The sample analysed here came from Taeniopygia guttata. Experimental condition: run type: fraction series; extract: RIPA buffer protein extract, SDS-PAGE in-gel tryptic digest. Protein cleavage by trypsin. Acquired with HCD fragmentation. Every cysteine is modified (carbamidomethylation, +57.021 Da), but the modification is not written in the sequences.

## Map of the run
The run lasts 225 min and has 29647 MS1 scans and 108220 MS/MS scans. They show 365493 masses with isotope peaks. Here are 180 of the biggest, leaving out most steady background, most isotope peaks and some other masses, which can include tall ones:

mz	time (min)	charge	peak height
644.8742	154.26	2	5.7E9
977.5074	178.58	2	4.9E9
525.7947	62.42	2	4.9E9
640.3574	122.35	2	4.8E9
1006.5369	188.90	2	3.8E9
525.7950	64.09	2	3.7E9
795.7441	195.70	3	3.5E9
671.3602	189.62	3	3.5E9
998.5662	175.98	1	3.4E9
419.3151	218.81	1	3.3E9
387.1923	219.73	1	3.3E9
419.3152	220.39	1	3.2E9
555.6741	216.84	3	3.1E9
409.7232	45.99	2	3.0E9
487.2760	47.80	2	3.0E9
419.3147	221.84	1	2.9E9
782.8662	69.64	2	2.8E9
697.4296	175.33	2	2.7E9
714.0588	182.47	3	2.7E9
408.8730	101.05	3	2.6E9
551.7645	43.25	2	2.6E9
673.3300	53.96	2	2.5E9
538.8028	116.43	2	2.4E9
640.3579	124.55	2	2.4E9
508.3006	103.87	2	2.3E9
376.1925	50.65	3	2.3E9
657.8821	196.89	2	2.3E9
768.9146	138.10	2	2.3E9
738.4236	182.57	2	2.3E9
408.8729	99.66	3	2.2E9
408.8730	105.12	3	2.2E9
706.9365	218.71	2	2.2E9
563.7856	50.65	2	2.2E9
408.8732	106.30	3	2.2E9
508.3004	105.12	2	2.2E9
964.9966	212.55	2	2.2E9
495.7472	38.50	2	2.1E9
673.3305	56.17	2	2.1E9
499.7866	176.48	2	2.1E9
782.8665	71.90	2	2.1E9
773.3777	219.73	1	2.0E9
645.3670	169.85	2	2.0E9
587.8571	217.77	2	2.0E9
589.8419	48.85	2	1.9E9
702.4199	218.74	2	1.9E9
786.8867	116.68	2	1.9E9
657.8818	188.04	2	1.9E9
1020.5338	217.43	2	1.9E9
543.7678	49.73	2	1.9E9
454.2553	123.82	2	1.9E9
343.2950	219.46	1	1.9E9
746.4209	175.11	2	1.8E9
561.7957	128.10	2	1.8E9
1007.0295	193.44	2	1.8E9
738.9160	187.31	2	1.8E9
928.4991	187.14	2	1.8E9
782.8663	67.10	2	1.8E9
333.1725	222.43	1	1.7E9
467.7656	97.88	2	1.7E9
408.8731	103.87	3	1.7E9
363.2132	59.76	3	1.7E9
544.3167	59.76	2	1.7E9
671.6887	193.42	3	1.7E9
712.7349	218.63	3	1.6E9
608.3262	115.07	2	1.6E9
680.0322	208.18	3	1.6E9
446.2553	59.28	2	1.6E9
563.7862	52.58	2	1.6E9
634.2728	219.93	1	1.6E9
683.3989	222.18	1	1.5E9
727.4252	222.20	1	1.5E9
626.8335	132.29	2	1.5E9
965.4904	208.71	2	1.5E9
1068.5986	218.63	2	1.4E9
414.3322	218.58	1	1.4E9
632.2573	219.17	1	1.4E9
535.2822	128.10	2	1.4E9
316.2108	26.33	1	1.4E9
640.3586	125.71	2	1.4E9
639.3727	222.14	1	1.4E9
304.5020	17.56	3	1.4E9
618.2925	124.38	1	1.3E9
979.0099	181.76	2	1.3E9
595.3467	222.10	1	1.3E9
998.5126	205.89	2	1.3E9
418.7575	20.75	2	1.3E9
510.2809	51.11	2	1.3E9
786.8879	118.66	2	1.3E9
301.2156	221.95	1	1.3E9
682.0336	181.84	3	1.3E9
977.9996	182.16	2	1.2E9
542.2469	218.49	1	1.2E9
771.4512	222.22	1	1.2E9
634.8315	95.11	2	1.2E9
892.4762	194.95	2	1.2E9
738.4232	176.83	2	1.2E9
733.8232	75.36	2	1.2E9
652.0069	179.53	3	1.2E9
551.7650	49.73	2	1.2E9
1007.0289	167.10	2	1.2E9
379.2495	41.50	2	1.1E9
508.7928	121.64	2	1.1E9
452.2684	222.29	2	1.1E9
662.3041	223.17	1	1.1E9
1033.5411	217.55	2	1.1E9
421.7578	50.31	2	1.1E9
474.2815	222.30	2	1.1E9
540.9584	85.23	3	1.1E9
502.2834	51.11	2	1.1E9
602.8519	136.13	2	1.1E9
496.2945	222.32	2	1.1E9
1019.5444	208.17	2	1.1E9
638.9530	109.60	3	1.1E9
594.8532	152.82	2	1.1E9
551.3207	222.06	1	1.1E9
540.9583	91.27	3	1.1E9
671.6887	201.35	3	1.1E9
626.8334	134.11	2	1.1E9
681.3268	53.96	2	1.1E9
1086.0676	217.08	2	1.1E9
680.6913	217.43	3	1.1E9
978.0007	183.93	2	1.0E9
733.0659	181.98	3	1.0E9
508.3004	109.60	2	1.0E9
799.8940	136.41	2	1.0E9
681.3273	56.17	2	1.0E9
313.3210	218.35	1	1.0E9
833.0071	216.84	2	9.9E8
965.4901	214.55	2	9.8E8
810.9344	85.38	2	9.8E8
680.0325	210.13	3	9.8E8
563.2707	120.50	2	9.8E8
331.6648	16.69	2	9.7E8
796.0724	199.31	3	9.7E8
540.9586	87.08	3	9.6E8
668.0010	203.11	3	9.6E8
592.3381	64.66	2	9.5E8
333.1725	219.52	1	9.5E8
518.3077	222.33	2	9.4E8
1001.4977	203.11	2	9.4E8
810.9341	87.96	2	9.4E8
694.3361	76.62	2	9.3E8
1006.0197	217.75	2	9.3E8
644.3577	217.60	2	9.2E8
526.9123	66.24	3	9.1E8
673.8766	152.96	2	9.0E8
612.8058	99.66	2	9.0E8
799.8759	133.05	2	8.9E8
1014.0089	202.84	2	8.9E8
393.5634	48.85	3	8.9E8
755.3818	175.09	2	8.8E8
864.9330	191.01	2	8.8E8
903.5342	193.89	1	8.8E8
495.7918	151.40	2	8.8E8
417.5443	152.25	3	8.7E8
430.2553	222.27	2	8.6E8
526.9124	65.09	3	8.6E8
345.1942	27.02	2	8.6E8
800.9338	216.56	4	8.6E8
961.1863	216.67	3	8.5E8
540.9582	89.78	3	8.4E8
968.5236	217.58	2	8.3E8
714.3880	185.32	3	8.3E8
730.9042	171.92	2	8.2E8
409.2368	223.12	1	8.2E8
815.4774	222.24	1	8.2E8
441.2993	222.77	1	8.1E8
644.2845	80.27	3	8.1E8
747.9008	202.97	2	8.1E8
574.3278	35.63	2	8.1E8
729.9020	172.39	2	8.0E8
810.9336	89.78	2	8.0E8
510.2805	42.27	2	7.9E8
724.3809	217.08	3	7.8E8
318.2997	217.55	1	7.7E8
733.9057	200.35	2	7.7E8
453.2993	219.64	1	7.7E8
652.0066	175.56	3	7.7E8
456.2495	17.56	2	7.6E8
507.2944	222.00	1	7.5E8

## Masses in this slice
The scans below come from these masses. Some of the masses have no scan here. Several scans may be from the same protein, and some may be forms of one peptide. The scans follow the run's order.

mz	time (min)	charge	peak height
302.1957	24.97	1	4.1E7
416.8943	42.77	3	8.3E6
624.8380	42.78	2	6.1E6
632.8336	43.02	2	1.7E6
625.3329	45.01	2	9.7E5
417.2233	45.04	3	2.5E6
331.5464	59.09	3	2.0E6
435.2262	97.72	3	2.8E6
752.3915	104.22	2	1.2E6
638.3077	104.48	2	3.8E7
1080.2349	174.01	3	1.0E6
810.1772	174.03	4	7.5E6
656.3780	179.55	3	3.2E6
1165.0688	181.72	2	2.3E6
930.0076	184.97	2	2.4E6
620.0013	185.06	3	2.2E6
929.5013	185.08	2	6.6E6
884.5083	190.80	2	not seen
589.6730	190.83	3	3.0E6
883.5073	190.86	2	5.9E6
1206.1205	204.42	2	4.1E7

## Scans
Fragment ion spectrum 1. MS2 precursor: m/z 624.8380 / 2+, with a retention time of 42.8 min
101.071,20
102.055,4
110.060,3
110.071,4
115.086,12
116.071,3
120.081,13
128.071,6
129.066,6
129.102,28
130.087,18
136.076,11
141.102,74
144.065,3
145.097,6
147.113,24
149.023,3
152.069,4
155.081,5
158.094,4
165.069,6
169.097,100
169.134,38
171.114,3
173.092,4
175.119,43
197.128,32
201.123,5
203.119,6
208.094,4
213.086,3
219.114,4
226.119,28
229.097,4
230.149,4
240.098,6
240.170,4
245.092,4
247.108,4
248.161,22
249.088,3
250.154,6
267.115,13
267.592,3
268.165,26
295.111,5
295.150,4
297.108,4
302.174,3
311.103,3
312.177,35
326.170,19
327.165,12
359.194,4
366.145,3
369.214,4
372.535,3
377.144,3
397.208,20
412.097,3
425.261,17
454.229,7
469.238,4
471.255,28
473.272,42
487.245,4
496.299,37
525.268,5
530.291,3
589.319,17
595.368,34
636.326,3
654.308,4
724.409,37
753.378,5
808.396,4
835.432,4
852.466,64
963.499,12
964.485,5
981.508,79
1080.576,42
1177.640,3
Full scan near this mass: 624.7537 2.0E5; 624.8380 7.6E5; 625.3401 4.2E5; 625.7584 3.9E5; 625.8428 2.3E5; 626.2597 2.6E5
Candidates, best first:
1. APVEQEVAIHR, high, 99%
Source protein: Small ribosomal subunit protein uS10 (RPS20, H0ZLG5)
What each peak is:
y1	175.119
y2	312.177
y3	425.261
y4	496.299
y5	595.368
y6	724.409
y7	852.466
y8	981.508
y9	1080.576
y10	1177.640
y10++	589.319
b2	169.097
b3	268.165
b4	397.208
b5	525.268
b6	654.308
b7	753.378
y1-NH3	158.094
y2-NH3	295.150
y7-NH3	835.432
y8-H2O	963.499
y8-NH3	964.485
b3-H2O	250.154
a2	141.102
a3	240.170
a4	369.214
internal PV-CO	169.134
internal VA	171.114
internal PV	197.128
internal PVE	326.170
internal PVEQ	454.229
immonium Q	101.071
immonium E	102.055
immonium H	110.071

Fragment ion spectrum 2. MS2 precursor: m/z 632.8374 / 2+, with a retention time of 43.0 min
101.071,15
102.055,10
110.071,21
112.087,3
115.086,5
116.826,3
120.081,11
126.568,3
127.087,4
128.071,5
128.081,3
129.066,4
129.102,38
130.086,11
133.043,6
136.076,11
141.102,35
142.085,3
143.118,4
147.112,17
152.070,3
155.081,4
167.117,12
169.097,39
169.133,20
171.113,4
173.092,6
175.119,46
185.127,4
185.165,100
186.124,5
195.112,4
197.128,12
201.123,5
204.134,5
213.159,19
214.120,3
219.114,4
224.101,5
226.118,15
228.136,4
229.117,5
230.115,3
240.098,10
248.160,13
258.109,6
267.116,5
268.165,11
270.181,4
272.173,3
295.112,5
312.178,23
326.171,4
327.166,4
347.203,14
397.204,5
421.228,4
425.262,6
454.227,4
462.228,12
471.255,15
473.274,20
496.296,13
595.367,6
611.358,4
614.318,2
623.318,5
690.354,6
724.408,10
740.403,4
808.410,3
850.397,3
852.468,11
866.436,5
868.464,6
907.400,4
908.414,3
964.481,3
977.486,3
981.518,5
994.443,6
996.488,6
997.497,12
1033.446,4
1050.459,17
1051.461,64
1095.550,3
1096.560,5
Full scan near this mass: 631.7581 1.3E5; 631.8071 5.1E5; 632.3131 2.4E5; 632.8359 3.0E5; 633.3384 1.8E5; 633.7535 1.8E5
Candidates, best first: unidentified

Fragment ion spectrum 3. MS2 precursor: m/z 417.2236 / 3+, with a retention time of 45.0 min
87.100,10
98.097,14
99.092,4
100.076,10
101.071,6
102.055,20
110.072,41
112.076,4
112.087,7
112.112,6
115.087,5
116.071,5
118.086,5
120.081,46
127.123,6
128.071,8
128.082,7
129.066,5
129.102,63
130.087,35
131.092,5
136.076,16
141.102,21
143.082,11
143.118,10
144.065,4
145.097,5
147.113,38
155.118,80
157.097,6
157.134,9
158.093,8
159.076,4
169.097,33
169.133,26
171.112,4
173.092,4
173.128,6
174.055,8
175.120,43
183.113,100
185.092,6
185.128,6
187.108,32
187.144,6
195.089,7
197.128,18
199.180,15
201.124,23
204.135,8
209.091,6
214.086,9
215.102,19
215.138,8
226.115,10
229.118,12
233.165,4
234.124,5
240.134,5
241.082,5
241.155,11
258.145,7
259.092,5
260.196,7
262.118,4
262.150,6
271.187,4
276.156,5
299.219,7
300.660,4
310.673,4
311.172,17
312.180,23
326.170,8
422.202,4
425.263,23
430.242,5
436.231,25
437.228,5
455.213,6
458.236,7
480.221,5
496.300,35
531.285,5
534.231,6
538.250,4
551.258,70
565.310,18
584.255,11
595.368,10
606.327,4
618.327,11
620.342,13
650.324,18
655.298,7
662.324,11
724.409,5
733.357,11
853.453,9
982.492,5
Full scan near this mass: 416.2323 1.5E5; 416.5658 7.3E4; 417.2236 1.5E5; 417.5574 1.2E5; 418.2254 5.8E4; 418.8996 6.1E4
Relative to scan 1, this peptide measures about 0.99 Da heavier. The peaks in common include that scan's b2, y1, y2, y3, y4, y5 and y6. Shifted by that mass: that scan's b6 to 655.298, y7 to 853.453, y8 to 982.492.
Candidates, best first:
1. APVEQ(deam)EVAIHR, high, 98%
Source protein: Small ribosomal subunit protein uS10 (RPS20, H0ZLG5)
What each peak is:
y1	175.120
y2	312.180
y3	425.263
y4	496.300
y5	595.368
y6	724.409
y7	853.453
y8	982.492
b2	169.097
b6	655.298
y1-NH3	158.093
a2	141.102
immonium E	102.055
immonium H	110.072
immonium R-NH3	112.087

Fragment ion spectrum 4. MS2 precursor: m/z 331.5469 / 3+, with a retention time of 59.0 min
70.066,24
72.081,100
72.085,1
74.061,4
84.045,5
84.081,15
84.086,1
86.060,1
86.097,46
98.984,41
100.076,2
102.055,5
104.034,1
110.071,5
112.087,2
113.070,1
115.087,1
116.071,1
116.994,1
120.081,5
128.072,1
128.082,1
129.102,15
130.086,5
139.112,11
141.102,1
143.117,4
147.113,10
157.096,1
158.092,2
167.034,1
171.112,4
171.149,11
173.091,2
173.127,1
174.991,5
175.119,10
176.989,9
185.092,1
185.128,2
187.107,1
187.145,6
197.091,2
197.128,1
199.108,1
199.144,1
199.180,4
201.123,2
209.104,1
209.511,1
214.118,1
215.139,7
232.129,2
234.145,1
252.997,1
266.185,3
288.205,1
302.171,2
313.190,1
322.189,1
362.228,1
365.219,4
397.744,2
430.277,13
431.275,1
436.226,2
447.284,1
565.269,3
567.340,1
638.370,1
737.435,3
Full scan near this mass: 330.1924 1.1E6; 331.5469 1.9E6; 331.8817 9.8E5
Candidates, best first: no peptide assigned

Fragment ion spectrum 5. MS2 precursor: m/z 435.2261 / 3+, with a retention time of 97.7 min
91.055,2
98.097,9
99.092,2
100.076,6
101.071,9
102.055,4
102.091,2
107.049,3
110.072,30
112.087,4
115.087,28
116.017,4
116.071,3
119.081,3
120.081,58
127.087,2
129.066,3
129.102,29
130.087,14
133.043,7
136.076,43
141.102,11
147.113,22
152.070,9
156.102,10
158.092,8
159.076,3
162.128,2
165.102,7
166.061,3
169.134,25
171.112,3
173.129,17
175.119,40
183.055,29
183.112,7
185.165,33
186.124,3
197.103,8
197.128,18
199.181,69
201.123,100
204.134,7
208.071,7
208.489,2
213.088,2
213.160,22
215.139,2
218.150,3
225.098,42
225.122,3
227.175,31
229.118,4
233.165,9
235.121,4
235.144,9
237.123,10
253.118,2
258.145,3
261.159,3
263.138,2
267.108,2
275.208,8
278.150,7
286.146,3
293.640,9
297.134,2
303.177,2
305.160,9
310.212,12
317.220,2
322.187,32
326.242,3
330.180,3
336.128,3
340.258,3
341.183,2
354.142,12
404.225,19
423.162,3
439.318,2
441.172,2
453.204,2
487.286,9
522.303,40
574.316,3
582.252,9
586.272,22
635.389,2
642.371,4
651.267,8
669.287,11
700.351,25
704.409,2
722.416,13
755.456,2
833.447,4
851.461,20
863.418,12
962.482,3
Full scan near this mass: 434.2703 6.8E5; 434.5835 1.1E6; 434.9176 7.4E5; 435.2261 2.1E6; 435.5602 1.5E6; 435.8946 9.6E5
Candidates, best first:
1. DISHESLSLFR, high, 99%
Source protein: NADH dehydrogenase [ubiquinone] 1 alpha subcomplex assembly factor 3 (NDUFAF3, H0ZFC8)
What each peak is:
y1	175.119
y2	322.187
y4	522.303
y5	635.389
y6	722.416
y7	851.461
y8+++	330.180
b2	229.118
b4	453.204
b5	582.252
b6	669.287
y1-NH3	158.092
y2-NH3	305.160
y6-H2O	704.409
y7-H2O	833.447
b6-H2O	651.267
a2	201.123
internal SHE-H2O	336.128
internal SHE	354.142
internal SHES	441.172
immonium E	102.055
immonium H	110.072
immonium R-NH3	112.087
immonium F	120.081

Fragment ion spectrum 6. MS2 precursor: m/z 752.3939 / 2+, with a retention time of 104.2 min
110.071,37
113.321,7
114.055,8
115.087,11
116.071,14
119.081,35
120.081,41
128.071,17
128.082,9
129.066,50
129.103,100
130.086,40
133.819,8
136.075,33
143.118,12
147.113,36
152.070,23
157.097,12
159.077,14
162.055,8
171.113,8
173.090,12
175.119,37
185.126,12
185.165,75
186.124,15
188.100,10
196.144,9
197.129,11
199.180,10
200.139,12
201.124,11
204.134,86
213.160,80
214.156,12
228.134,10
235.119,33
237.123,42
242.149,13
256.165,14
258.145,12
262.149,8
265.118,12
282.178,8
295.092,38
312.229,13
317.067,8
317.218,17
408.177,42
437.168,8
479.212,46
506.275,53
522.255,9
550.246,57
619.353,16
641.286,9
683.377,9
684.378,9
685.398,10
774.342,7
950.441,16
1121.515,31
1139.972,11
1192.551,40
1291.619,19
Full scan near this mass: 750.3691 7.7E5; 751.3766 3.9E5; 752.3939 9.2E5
Candidates, best first:
1. IVVAGNSEDIPFSR, high, 99%
Source protein: Mitochondrial fission factor (MFF, H0ZD07)
What each peak is:
y1	175.119
y2	262.149
y4	506.275
y5	619.353
y8	950.441
y10	1121.515
y11	1192.551
y12	1291.619
b2	213.160
b3	312.229
a2	185.165
internal VAG	228.134
immonium F	120.081

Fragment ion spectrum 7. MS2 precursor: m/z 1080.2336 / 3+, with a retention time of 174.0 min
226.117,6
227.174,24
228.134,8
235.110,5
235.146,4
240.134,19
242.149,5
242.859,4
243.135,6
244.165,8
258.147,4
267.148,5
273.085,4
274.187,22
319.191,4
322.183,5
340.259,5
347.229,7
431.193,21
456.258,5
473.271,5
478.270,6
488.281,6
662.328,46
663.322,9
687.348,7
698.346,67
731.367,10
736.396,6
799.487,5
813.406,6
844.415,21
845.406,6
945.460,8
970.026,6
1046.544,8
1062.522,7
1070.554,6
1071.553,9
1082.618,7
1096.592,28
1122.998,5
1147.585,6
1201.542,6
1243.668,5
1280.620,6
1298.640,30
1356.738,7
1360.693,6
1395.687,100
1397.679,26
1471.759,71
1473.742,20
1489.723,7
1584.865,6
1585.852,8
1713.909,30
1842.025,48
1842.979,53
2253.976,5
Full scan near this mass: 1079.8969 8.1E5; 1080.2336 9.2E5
Candidates, best first:
1. VISLSDRPLDFLDLEKPPQQTPQSEEVR as its M+2 isotope, fairly high, 90%
Source protein: Mitochondrial fission factor (MFF, H0ZD07)
What each peak is:
y2	274.187
y7	844.415
y8	945.460
y11	1298.640
y12	1395.687
y12++	698.346
y27+++	1046.544
b10	1096.592
b11	1243.668
b12	1356.738
b13	1471.759
b13++	736.396
b14	1584.865
b15	1713.909
b16	1842.025
b17++	970.026
y11-H2O	1280.620
y18-NH3++	1062.522
y23-NH3++	1360.693
b26-NH3++	1473.742
internal PQ	226.117
internal EK-H2O	240.134
internal LE	243.135
internal EK	258.147

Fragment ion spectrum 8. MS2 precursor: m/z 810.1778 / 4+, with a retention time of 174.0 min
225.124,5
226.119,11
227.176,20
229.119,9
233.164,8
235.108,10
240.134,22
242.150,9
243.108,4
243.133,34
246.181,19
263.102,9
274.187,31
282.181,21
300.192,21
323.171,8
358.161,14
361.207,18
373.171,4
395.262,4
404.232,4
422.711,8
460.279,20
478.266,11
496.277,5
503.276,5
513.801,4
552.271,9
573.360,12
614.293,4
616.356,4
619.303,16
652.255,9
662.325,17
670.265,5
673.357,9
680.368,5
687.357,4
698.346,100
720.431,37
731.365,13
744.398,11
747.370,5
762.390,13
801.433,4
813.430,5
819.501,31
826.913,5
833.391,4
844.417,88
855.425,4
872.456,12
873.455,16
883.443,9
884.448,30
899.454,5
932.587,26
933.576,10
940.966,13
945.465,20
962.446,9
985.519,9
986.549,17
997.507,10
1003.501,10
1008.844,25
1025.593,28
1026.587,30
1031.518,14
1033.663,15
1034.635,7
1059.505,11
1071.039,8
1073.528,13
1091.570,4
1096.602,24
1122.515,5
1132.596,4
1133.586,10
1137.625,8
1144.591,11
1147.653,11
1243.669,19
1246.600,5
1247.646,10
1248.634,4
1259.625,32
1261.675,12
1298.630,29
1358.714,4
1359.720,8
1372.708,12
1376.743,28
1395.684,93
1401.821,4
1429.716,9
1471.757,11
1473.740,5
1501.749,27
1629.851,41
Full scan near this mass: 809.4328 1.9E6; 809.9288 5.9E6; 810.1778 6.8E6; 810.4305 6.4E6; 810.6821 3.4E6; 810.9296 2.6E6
Candidates, best first:
1. VISLSDRPLDFLDLEKPPQQTPQSEEVR as its M+1 isotope, high, 99%
Source protein: Mitochondrial fission factor (MFF, H0ZD07)
What each peak is:
y2	274.187
y5	619.303
y6	747.370
y7	844.417
y7++	422.711
y8	945.465
y9	1073.528
y11	1298.630
y12	1395.684
y12++	698.346
y13++	762.390
y14++	826.913
y15++	883.443
y16++	940.966
y17++	997.507
y18++	1071.039
y26+++	1008.844
b3	300.192
b10	1096.602
b11	1243.669
b13	1471.757
b23+++	873.455
b3-H2O	282.181
b4-H2O	395.262
b20-H2O++	1137.625
b26-NH3++	1473.740
internal LE-H2O	225.124
internal PQ	226.119
internal LD	229.119
internal DF-CO	235.108
internal LE	243.133
internal DF	263.102
internal PPQ	323.171
internal DLE	358.161

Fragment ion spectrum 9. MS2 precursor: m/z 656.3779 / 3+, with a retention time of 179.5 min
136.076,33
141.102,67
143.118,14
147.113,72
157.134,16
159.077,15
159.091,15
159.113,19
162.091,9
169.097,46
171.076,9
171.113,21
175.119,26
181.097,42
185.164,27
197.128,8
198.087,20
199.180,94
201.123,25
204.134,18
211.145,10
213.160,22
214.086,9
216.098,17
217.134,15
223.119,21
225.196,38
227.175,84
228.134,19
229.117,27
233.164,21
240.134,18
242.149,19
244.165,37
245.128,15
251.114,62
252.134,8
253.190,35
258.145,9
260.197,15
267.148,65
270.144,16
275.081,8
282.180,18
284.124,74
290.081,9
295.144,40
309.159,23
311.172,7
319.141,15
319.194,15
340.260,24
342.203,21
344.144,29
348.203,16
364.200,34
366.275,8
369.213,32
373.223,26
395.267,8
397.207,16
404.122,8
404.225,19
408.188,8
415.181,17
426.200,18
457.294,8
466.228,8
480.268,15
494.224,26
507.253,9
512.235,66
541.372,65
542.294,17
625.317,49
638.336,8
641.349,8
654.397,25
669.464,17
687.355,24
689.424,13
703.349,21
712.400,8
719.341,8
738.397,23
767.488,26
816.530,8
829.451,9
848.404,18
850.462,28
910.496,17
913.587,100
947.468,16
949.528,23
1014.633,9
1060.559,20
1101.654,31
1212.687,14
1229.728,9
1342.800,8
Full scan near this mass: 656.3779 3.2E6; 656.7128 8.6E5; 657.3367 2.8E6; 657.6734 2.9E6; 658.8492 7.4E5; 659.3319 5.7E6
Candidates, best first:
1. PADLDILQSTPFKPLALK, high, 99%
Source protein: Mitochondrial fission factor (MFF, H0ZD07)
What each peak is:
y1	147.113
y2	260.197
y5	541.372
y6	669.464
y7	816.530
y8	913.587
y8++	457.294
y9	1014.633
y10	1101.654
y11	1229.728
y12	1342.800
b2	169.097
b3	284.124
b4	397.207
b5	512.235
b6	625.317
b7	738.397
y11-NH3	1212.687
b5-H2O	494.224
a2	141.102
a4	369.213
internal PLA	282.180
internal LDI	342.203
internal DLD	344.144
internal PFK	373.223
internal PLAL	395.267
internal ADLD	415.181
internal PFKPLA	654.397

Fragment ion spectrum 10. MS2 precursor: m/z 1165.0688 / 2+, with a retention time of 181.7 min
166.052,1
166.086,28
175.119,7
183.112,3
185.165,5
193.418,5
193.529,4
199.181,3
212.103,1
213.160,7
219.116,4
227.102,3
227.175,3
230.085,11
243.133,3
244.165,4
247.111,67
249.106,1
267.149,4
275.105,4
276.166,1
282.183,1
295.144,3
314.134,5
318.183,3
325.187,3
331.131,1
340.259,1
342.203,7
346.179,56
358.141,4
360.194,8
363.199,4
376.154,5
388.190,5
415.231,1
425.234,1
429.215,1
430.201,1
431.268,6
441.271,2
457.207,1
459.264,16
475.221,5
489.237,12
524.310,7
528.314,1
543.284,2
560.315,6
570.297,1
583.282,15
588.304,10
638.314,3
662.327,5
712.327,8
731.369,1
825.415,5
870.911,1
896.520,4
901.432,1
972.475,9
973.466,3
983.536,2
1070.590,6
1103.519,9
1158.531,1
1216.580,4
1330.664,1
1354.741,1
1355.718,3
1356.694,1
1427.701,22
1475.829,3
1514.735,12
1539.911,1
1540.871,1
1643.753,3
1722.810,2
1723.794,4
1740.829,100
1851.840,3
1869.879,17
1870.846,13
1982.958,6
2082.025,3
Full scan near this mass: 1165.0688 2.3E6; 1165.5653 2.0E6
Candidates, best first:
1. VM(ox)VLEPESPNIMFIEGYSTR as its M+1 isotope, high, 99%
Source protein: NADH dehydrogenase [ubiquinone] 1 alpha subcomplex assembly factor 3 (NDUFAF3, H0ZFC8)
What each peak is:
y1	175.119
y2	276.166
y3	363.199
y5	583.282
y6	712.327
y7	825.415
y8	972.475
y9	1103.519
y11	1330.664
y12	1427.701
y13	1514.735
y14	1643.753
y15	1740.829
y15++	870.911
y16	1869.879
y17	1982.958
y18	2082.025
b2	247.111
b3	346.179
b4	459.264
b5	588.304
b8	901.432
y15-H2O	1722.810
y15-NH3	1723.794
y16-H2O	1851.840
b2-CH4SO	183.112
b3-CH4SO	282.183
b5-CH4SO	524.310
b5-H2O	570.297
a2	219.116
a3	318.183
a4	431.268
a5	560.315
internal VL-CO	185.165
internal PN	212.103
internal VL	213.160
internal EP	227.102
internal LE	243.133
internal PES	314.134
internal PNI	325.187
internal VLE	342.203
internal M(ox)VL	360.194
internal M(ox)VLE	489.237
internal PESPNI	638.314

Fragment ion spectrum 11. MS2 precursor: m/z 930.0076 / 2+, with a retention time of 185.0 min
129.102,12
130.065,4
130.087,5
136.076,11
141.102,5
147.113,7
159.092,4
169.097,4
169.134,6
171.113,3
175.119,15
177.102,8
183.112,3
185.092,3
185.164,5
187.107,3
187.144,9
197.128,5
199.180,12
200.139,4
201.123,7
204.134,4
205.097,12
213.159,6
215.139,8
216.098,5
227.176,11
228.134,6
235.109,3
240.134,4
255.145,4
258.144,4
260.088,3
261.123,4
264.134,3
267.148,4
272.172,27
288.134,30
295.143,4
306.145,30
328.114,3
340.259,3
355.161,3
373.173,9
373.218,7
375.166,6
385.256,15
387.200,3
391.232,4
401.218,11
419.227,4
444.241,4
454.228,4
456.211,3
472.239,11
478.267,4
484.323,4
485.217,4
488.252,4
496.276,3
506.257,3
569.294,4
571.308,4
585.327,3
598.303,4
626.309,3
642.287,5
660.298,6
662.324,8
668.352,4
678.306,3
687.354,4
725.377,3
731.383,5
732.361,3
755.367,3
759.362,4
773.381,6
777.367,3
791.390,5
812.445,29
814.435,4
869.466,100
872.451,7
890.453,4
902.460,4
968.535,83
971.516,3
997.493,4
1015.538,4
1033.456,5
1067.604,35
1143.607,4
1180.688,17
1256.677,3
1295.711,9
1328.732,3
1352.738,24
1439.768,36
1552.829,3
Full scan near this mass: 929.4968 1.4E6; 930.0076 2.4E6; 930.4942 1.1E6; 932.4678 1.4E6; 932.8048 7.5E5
Candidates, best first:
1. GFTISGDLVVGPCAVLPR as its M+1 isotope, fairly high, 90%
Source protein: NADH dehydrogenase [ubiquinone] 1 alpha subcomplex assembly factor 3 (NDUFAF3, H0ZFC8)
What each peak is:
y1	175.119
y2	272.172
y3	385.256
y4	484.323
y7	812.445
y8	869.466
y9	968.535
y10	1067.604
y11	1180.688
y12	1295.711
y13	1352.738
y14	1439.768
b2	205.097
b3	306.145
b4	419.227
b5	506.257
b7	678.306
b8	791.390
b9	890.453
b12	1143.607
y2-NH3	255.145
y13-NH3++	668.352
b3-H2O	288.134
b4-H2O	401.218
b5-H2O	488.252
b7-H2O	660.298
b8-H2O	773.381
b9-H2O	872.451
b10-H2O	971.516
a2	177.102
a4	391.232
a5	478.267
internal AV	171.113
internal IS-H2O	183.112
internal LV-CO	185.164
internal TI-CO	187.144
internal TI-H2O	197.128
internal IS	201.123
internal LV	213.159
internal TI	215.139
internal ISG-H2O	240.134
internal ISG	258.144
internal SGD	260.088
internal ISGD	373.173

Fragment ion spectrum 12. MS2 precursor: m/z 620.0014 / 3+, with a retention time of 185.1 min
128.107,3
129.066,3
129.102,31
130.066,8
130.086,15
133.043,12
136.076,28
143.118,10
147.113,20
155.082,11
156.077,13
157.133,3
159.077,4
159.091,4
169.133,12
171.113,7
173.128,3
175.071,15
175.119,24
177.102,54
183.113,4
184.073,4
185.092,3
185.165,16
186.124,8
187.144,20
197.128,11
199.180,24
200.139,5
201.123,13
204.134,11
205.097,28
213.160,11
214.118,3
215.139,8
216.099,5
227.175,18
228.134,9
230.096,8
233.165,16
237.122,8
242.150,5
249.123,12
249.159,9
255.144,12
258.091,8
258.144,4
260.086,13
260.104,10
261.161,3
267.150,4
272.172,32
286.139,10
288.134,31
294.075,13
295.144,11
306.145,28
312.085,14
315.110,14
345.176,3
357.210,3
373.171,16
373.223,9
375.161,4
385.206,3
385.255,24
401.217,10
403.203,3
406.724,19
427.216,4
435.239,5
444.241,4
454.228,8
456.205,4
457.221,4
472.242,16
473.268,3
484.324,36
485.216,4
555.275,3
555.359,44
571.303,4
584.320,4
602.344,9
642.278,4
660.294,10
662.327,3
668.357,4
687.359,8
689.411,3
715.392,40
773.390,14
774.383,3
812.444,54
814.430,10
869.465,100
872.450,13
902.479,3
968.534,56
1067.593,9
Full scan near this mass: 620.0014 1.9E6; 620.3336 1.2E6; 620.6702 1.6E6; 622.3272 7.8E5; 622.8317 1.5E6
Candidates, best first:
1. GFTISGDLVVGPCAVLPR, high, 99%
Source protein: NADH dehydrogenase [ubiquinone] 1 alpha subcomplex assembly factor 3 (NDUFAF3, H0ZFC8)
What each peak is:
y1	175.119
y2	272.172
y3	385.255
y4	484.324
y5	555.359
y6	715.392
y7	812.444
y7++	406.724
y8	869.465
y8++	435.239
y9	968.534
y10	1067.593
b2	205.097
b3	306.145
y2-NH3	255.144
y13-NH3++	668.357
b3-H2O	288.134
b4-H2O	401.217
b7-H2O	660.294
b9-H2O	872.450
a2	177.102
internal AV-CO	143.118
internal GP	155.082
internal AV	171.113
internal IS-CO	173.128
internal IS-H2O	183.113
internal LV-CO	185.165
internal TI-CO	187.144
internal TI-H2O	197.128
internal IS	201.123
internal LV	213.160
internal TI	215.139
internal PC-CO	230.096
internal FT	249.123
internal PC	258.091
internal ISG	258.144
internal SGD	260.086
internal GDL	286.139
internal GPC	315.110
internal ISGD	373.171
internal GDLV	385.206
immonium C(cam)	133.043

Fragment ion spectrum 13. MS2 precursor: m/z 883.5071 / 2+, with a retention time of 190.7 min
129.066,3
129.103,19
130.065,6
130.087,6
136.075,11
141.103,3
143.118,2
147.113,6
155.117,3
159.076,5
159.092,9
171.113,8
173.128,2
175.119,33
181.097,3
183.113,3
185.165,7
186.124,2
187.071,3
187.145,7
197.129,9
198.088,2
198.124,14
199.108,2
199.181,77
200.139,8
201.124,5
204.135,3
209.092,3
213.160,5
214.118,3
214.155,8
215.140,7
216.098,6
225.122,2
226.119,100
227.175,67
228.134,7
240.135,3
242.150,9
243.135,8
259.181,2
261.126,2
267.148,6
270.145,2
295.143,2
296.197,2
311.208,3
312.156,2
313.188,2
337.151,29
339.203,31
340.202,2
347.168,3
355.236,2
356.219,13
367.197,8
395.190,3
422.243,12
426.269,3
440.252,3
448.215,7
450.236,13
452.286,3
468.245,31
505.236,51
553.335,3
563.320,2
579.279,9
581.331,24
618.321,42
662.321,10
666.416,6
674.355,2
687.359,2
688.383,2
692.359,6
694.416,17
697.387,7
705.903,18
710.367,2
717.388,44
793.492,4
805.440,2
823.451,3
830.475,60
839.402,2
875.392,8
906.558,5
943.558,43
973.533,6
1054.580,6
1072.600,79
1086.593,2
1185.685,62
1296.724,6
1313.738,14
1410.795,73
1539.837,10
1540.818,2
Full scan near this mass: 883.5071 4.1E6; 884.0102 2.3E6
Candidates, best first:
1. LLEPQIEILVLGTGDR, high, 99%
Source protein: NADH dehydrogenase [ubiquinone] 1 alpha subcomplex assembly factor 3 (NDUFAF3, H0ZFC8)
What each peak is:
y1	175.119
y3	347.168
y4	448.215
y5	505.236
y6	618.321
y7	717.388
y8	830.475
y9	943.558
y10	1072.600
y11	1185.685
y12	1313.738
y13	1410.795
y13++	705.903
y14	1539.837
b2	227.175
b3	356.219
b5	581.331
b6	694.416
b7	823.451
y10-H2O	1054.580
y12-NH3	1296.724
y13-NH3++	697.387
b5-H2O	563.320
b7-H2O	805.440
a2	199.181
a5	553.335
a6	666.416
internal LG-CO	143.118
internal GT	159.076
internal LG	171.113
internal LV-CO	185.165
internal GTG-H2O	198.088
internal PQ-CO	198.124
internal LV	213.160
internal QI-CO	214.155
internal LE-CO	215.140
internal GTG	216.098
internal LE-H2O	225.122
internal PQ	226.119
internal QI	242.150
internal LE	243.135
internal PQI	339.203
internal LEPQ	468.245

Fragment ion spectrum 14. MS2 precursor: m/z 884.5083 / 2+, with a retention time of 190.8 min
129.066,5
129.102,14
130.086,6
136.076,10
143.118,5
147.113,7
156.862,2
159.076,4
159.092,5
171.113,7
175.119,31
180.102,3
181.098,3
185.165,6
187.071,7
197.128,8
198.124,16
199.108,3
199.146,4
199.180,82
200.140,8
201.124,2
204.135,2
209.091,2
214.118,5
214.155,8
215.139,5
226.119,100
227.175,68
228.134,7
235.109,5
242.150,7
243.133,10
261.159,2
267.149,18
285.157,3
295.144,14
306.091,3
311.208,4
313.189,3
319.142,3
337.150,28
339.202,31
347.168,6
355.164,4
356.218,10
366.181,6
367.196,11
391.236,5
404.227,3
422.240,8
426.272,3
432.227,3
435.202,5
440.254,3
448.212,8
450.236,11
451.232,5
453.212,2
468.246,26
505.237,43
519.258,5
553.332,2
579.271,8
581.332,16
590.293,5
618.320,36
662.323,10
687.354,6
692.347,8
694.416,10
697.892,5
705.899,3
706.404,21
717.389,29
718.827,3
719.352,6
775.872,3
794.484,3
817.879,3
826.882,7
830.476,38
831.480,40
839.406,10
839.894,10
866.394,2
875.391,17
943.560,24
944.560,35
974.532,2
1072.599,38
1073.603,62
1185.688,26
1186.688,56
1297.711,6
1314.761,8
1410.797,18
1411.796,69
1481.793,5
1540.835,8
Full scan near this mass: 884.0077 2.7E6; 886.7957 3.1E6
Candidates, best first:
1. LLEPQIEILVLGTGDR as its M+2 isotope, high, 99%
Source protein: NADH dehydrogenase [ubiquinone] 1 alpha subcomplex assembly factor 3 (NDUFAF3, H0ZFC8)
What each peak is:
y1	175.119
y3	347.168
y4	448.212
y5	505.237
y6	618.320
y7	717.389
y8	830.476
y9	943.560
y10	1072.599
y11	1185.688
y13	1410.797
y13++	705.899
b2	227.175
b3	356.218
b5	581.332
b6	694.416
a2	199.180
a5	553.332
internal EPQ-H2O	337.150
internal PQI	339.202
internal EPQ	355.164
internal LEPQ	468.246
y13++ isotope	706.404
y8 isotope	831.480
y9 isotope	944.560
y10 isotope	1073.603
y11 isotope	1186.688
y13 isotope	1411.796

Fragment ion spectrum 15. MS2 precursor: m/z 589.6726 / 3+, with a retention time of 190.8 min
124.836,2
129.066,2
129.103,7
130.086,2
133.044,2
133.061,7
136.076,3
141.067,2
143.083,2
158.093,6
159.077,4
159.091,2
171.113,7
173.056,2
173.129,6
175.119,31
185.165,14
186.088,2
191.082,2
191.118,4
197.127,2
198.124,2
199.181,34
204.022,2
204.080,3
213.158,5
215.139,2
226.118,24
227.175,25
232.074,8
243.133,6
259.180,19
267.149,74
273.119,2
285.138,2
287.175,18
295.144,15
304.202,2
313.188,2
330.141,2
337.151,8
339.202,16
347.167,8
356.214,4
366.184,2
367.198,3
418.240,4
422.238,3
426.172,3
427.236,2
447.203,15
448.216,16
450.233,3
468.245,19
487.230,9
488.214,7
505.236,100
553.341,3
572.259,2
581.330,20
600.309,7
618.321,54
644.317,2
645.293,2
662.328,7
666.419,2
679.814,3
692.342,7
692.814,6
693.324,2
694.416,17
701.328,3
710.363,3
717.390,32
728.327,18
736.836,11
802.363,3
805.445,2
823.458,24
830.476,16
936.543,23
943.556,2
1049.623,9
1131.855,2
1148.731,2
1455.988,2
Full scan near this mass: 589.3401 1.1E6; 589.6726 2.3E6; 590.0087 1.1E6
Candidates, best first:
1. LLEPQIEILVLGTGDR as its M+1 isotope, high, 99%
Source protein: NADH dehydrogenase [ubiquinone] 1 alpha subcomplex assembly factor 3 (NDUFAF3, H0ZFC8)
What each peak is:
y1	175.119
y3	347.167
y4	448.216
y5	505.236
y6	618.321
y7	717.390
y8	830.476
y9	943.556
b2	227.175
b3	356.214
b5	581.330
b6	694.416
b7	823.458
b8	936.543
b9	1049.623
y1-NH3	158.093
y2-NH3	273.119
y3-NH3	330.141
y5-H2O	487.230
y5-NH3	488.214
y6-H2O	600.309
b7-H2O	805.445
a2	199.181
a6	666.419
internal GT-H2O	141.067
internal GT	159.077
internal LG	171.113
internal GD	173.056
internal PQ-CO	198.124
internal LE-CO	215.139
internal PQ	226.118
internal LE	243.133
internal PQI	339.202
internal LEPQ	468.245

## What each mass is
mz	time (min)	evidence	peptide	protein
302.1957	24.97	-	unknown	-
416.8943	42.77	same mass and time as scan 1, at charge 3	APVEQEVAIHR	RPS20
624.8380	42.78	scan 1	APVEQEVAIHR	RPS20
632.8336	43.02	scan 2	unknown	-
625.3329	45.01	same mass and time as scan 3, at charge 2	APVEQ(deam)EVAIHR	RPS20
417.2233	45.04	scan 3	APVEQ(deam)EVAIHR	RPS20
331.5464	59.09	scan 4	unknown	-
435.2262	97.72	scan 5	DISHESLSLFR	NDUFAF3
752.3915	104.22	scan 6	IVVAGNSEDIPFSR	MFF
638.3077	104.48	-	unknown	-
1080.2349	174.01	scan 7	VISLSDRPLDFLDLEKPPQQTPQSEEVR as its M+2 isotope	MFF
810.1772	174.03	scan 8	VISLSDRPLDFLDLEKPPQQTPQSEEVR as its M+1 isotope	MFF
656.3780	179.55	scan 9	PADLDILQSTPFKPLALK	MFF
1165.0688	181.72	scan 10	VM(ox)VLEPESPNIMFIEGYSTR as its M+1 isotope	NDUFAF3
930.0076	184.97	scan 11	GFTISGDLVVGPCAVLPR as its M+1 isotope	NDUFAF3
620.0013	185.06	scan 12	GFTISGDLVVGPCAVLPR	NDUFAF3
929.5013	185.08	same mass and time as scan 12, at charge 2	GFTISGDLVVGPCAVLPR	NDUFAF3
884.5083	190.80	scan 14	LLEPQIEILVLGTGDR as its M+2 isotope	NDUFAF3
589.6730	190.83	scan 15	LLEPQIEILVLGTGDR as its M+1 isotope	NDUFAF3
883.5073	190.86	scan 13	LLEPQIEILVLGTGDR	NDUFAF3
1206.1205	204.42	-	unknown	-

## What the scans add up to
- Scans 5, 10, 11, 12, 13, 14 and 15: 4 peptides of NADH dehydrogenase [ubiquinone] 1 alpha subcomplex assembly factor 3 (NDUFAF3, H0ZFC8). These scans cover residues 49-86 and 98-124 of its 184 residues.
- Scans 6, 7, 8 and 9: 3 peptides of Mitochondrial fission factor (MFF, H0ZD07). These scans cover residues 69-100 and 105-132 of its 256 residues.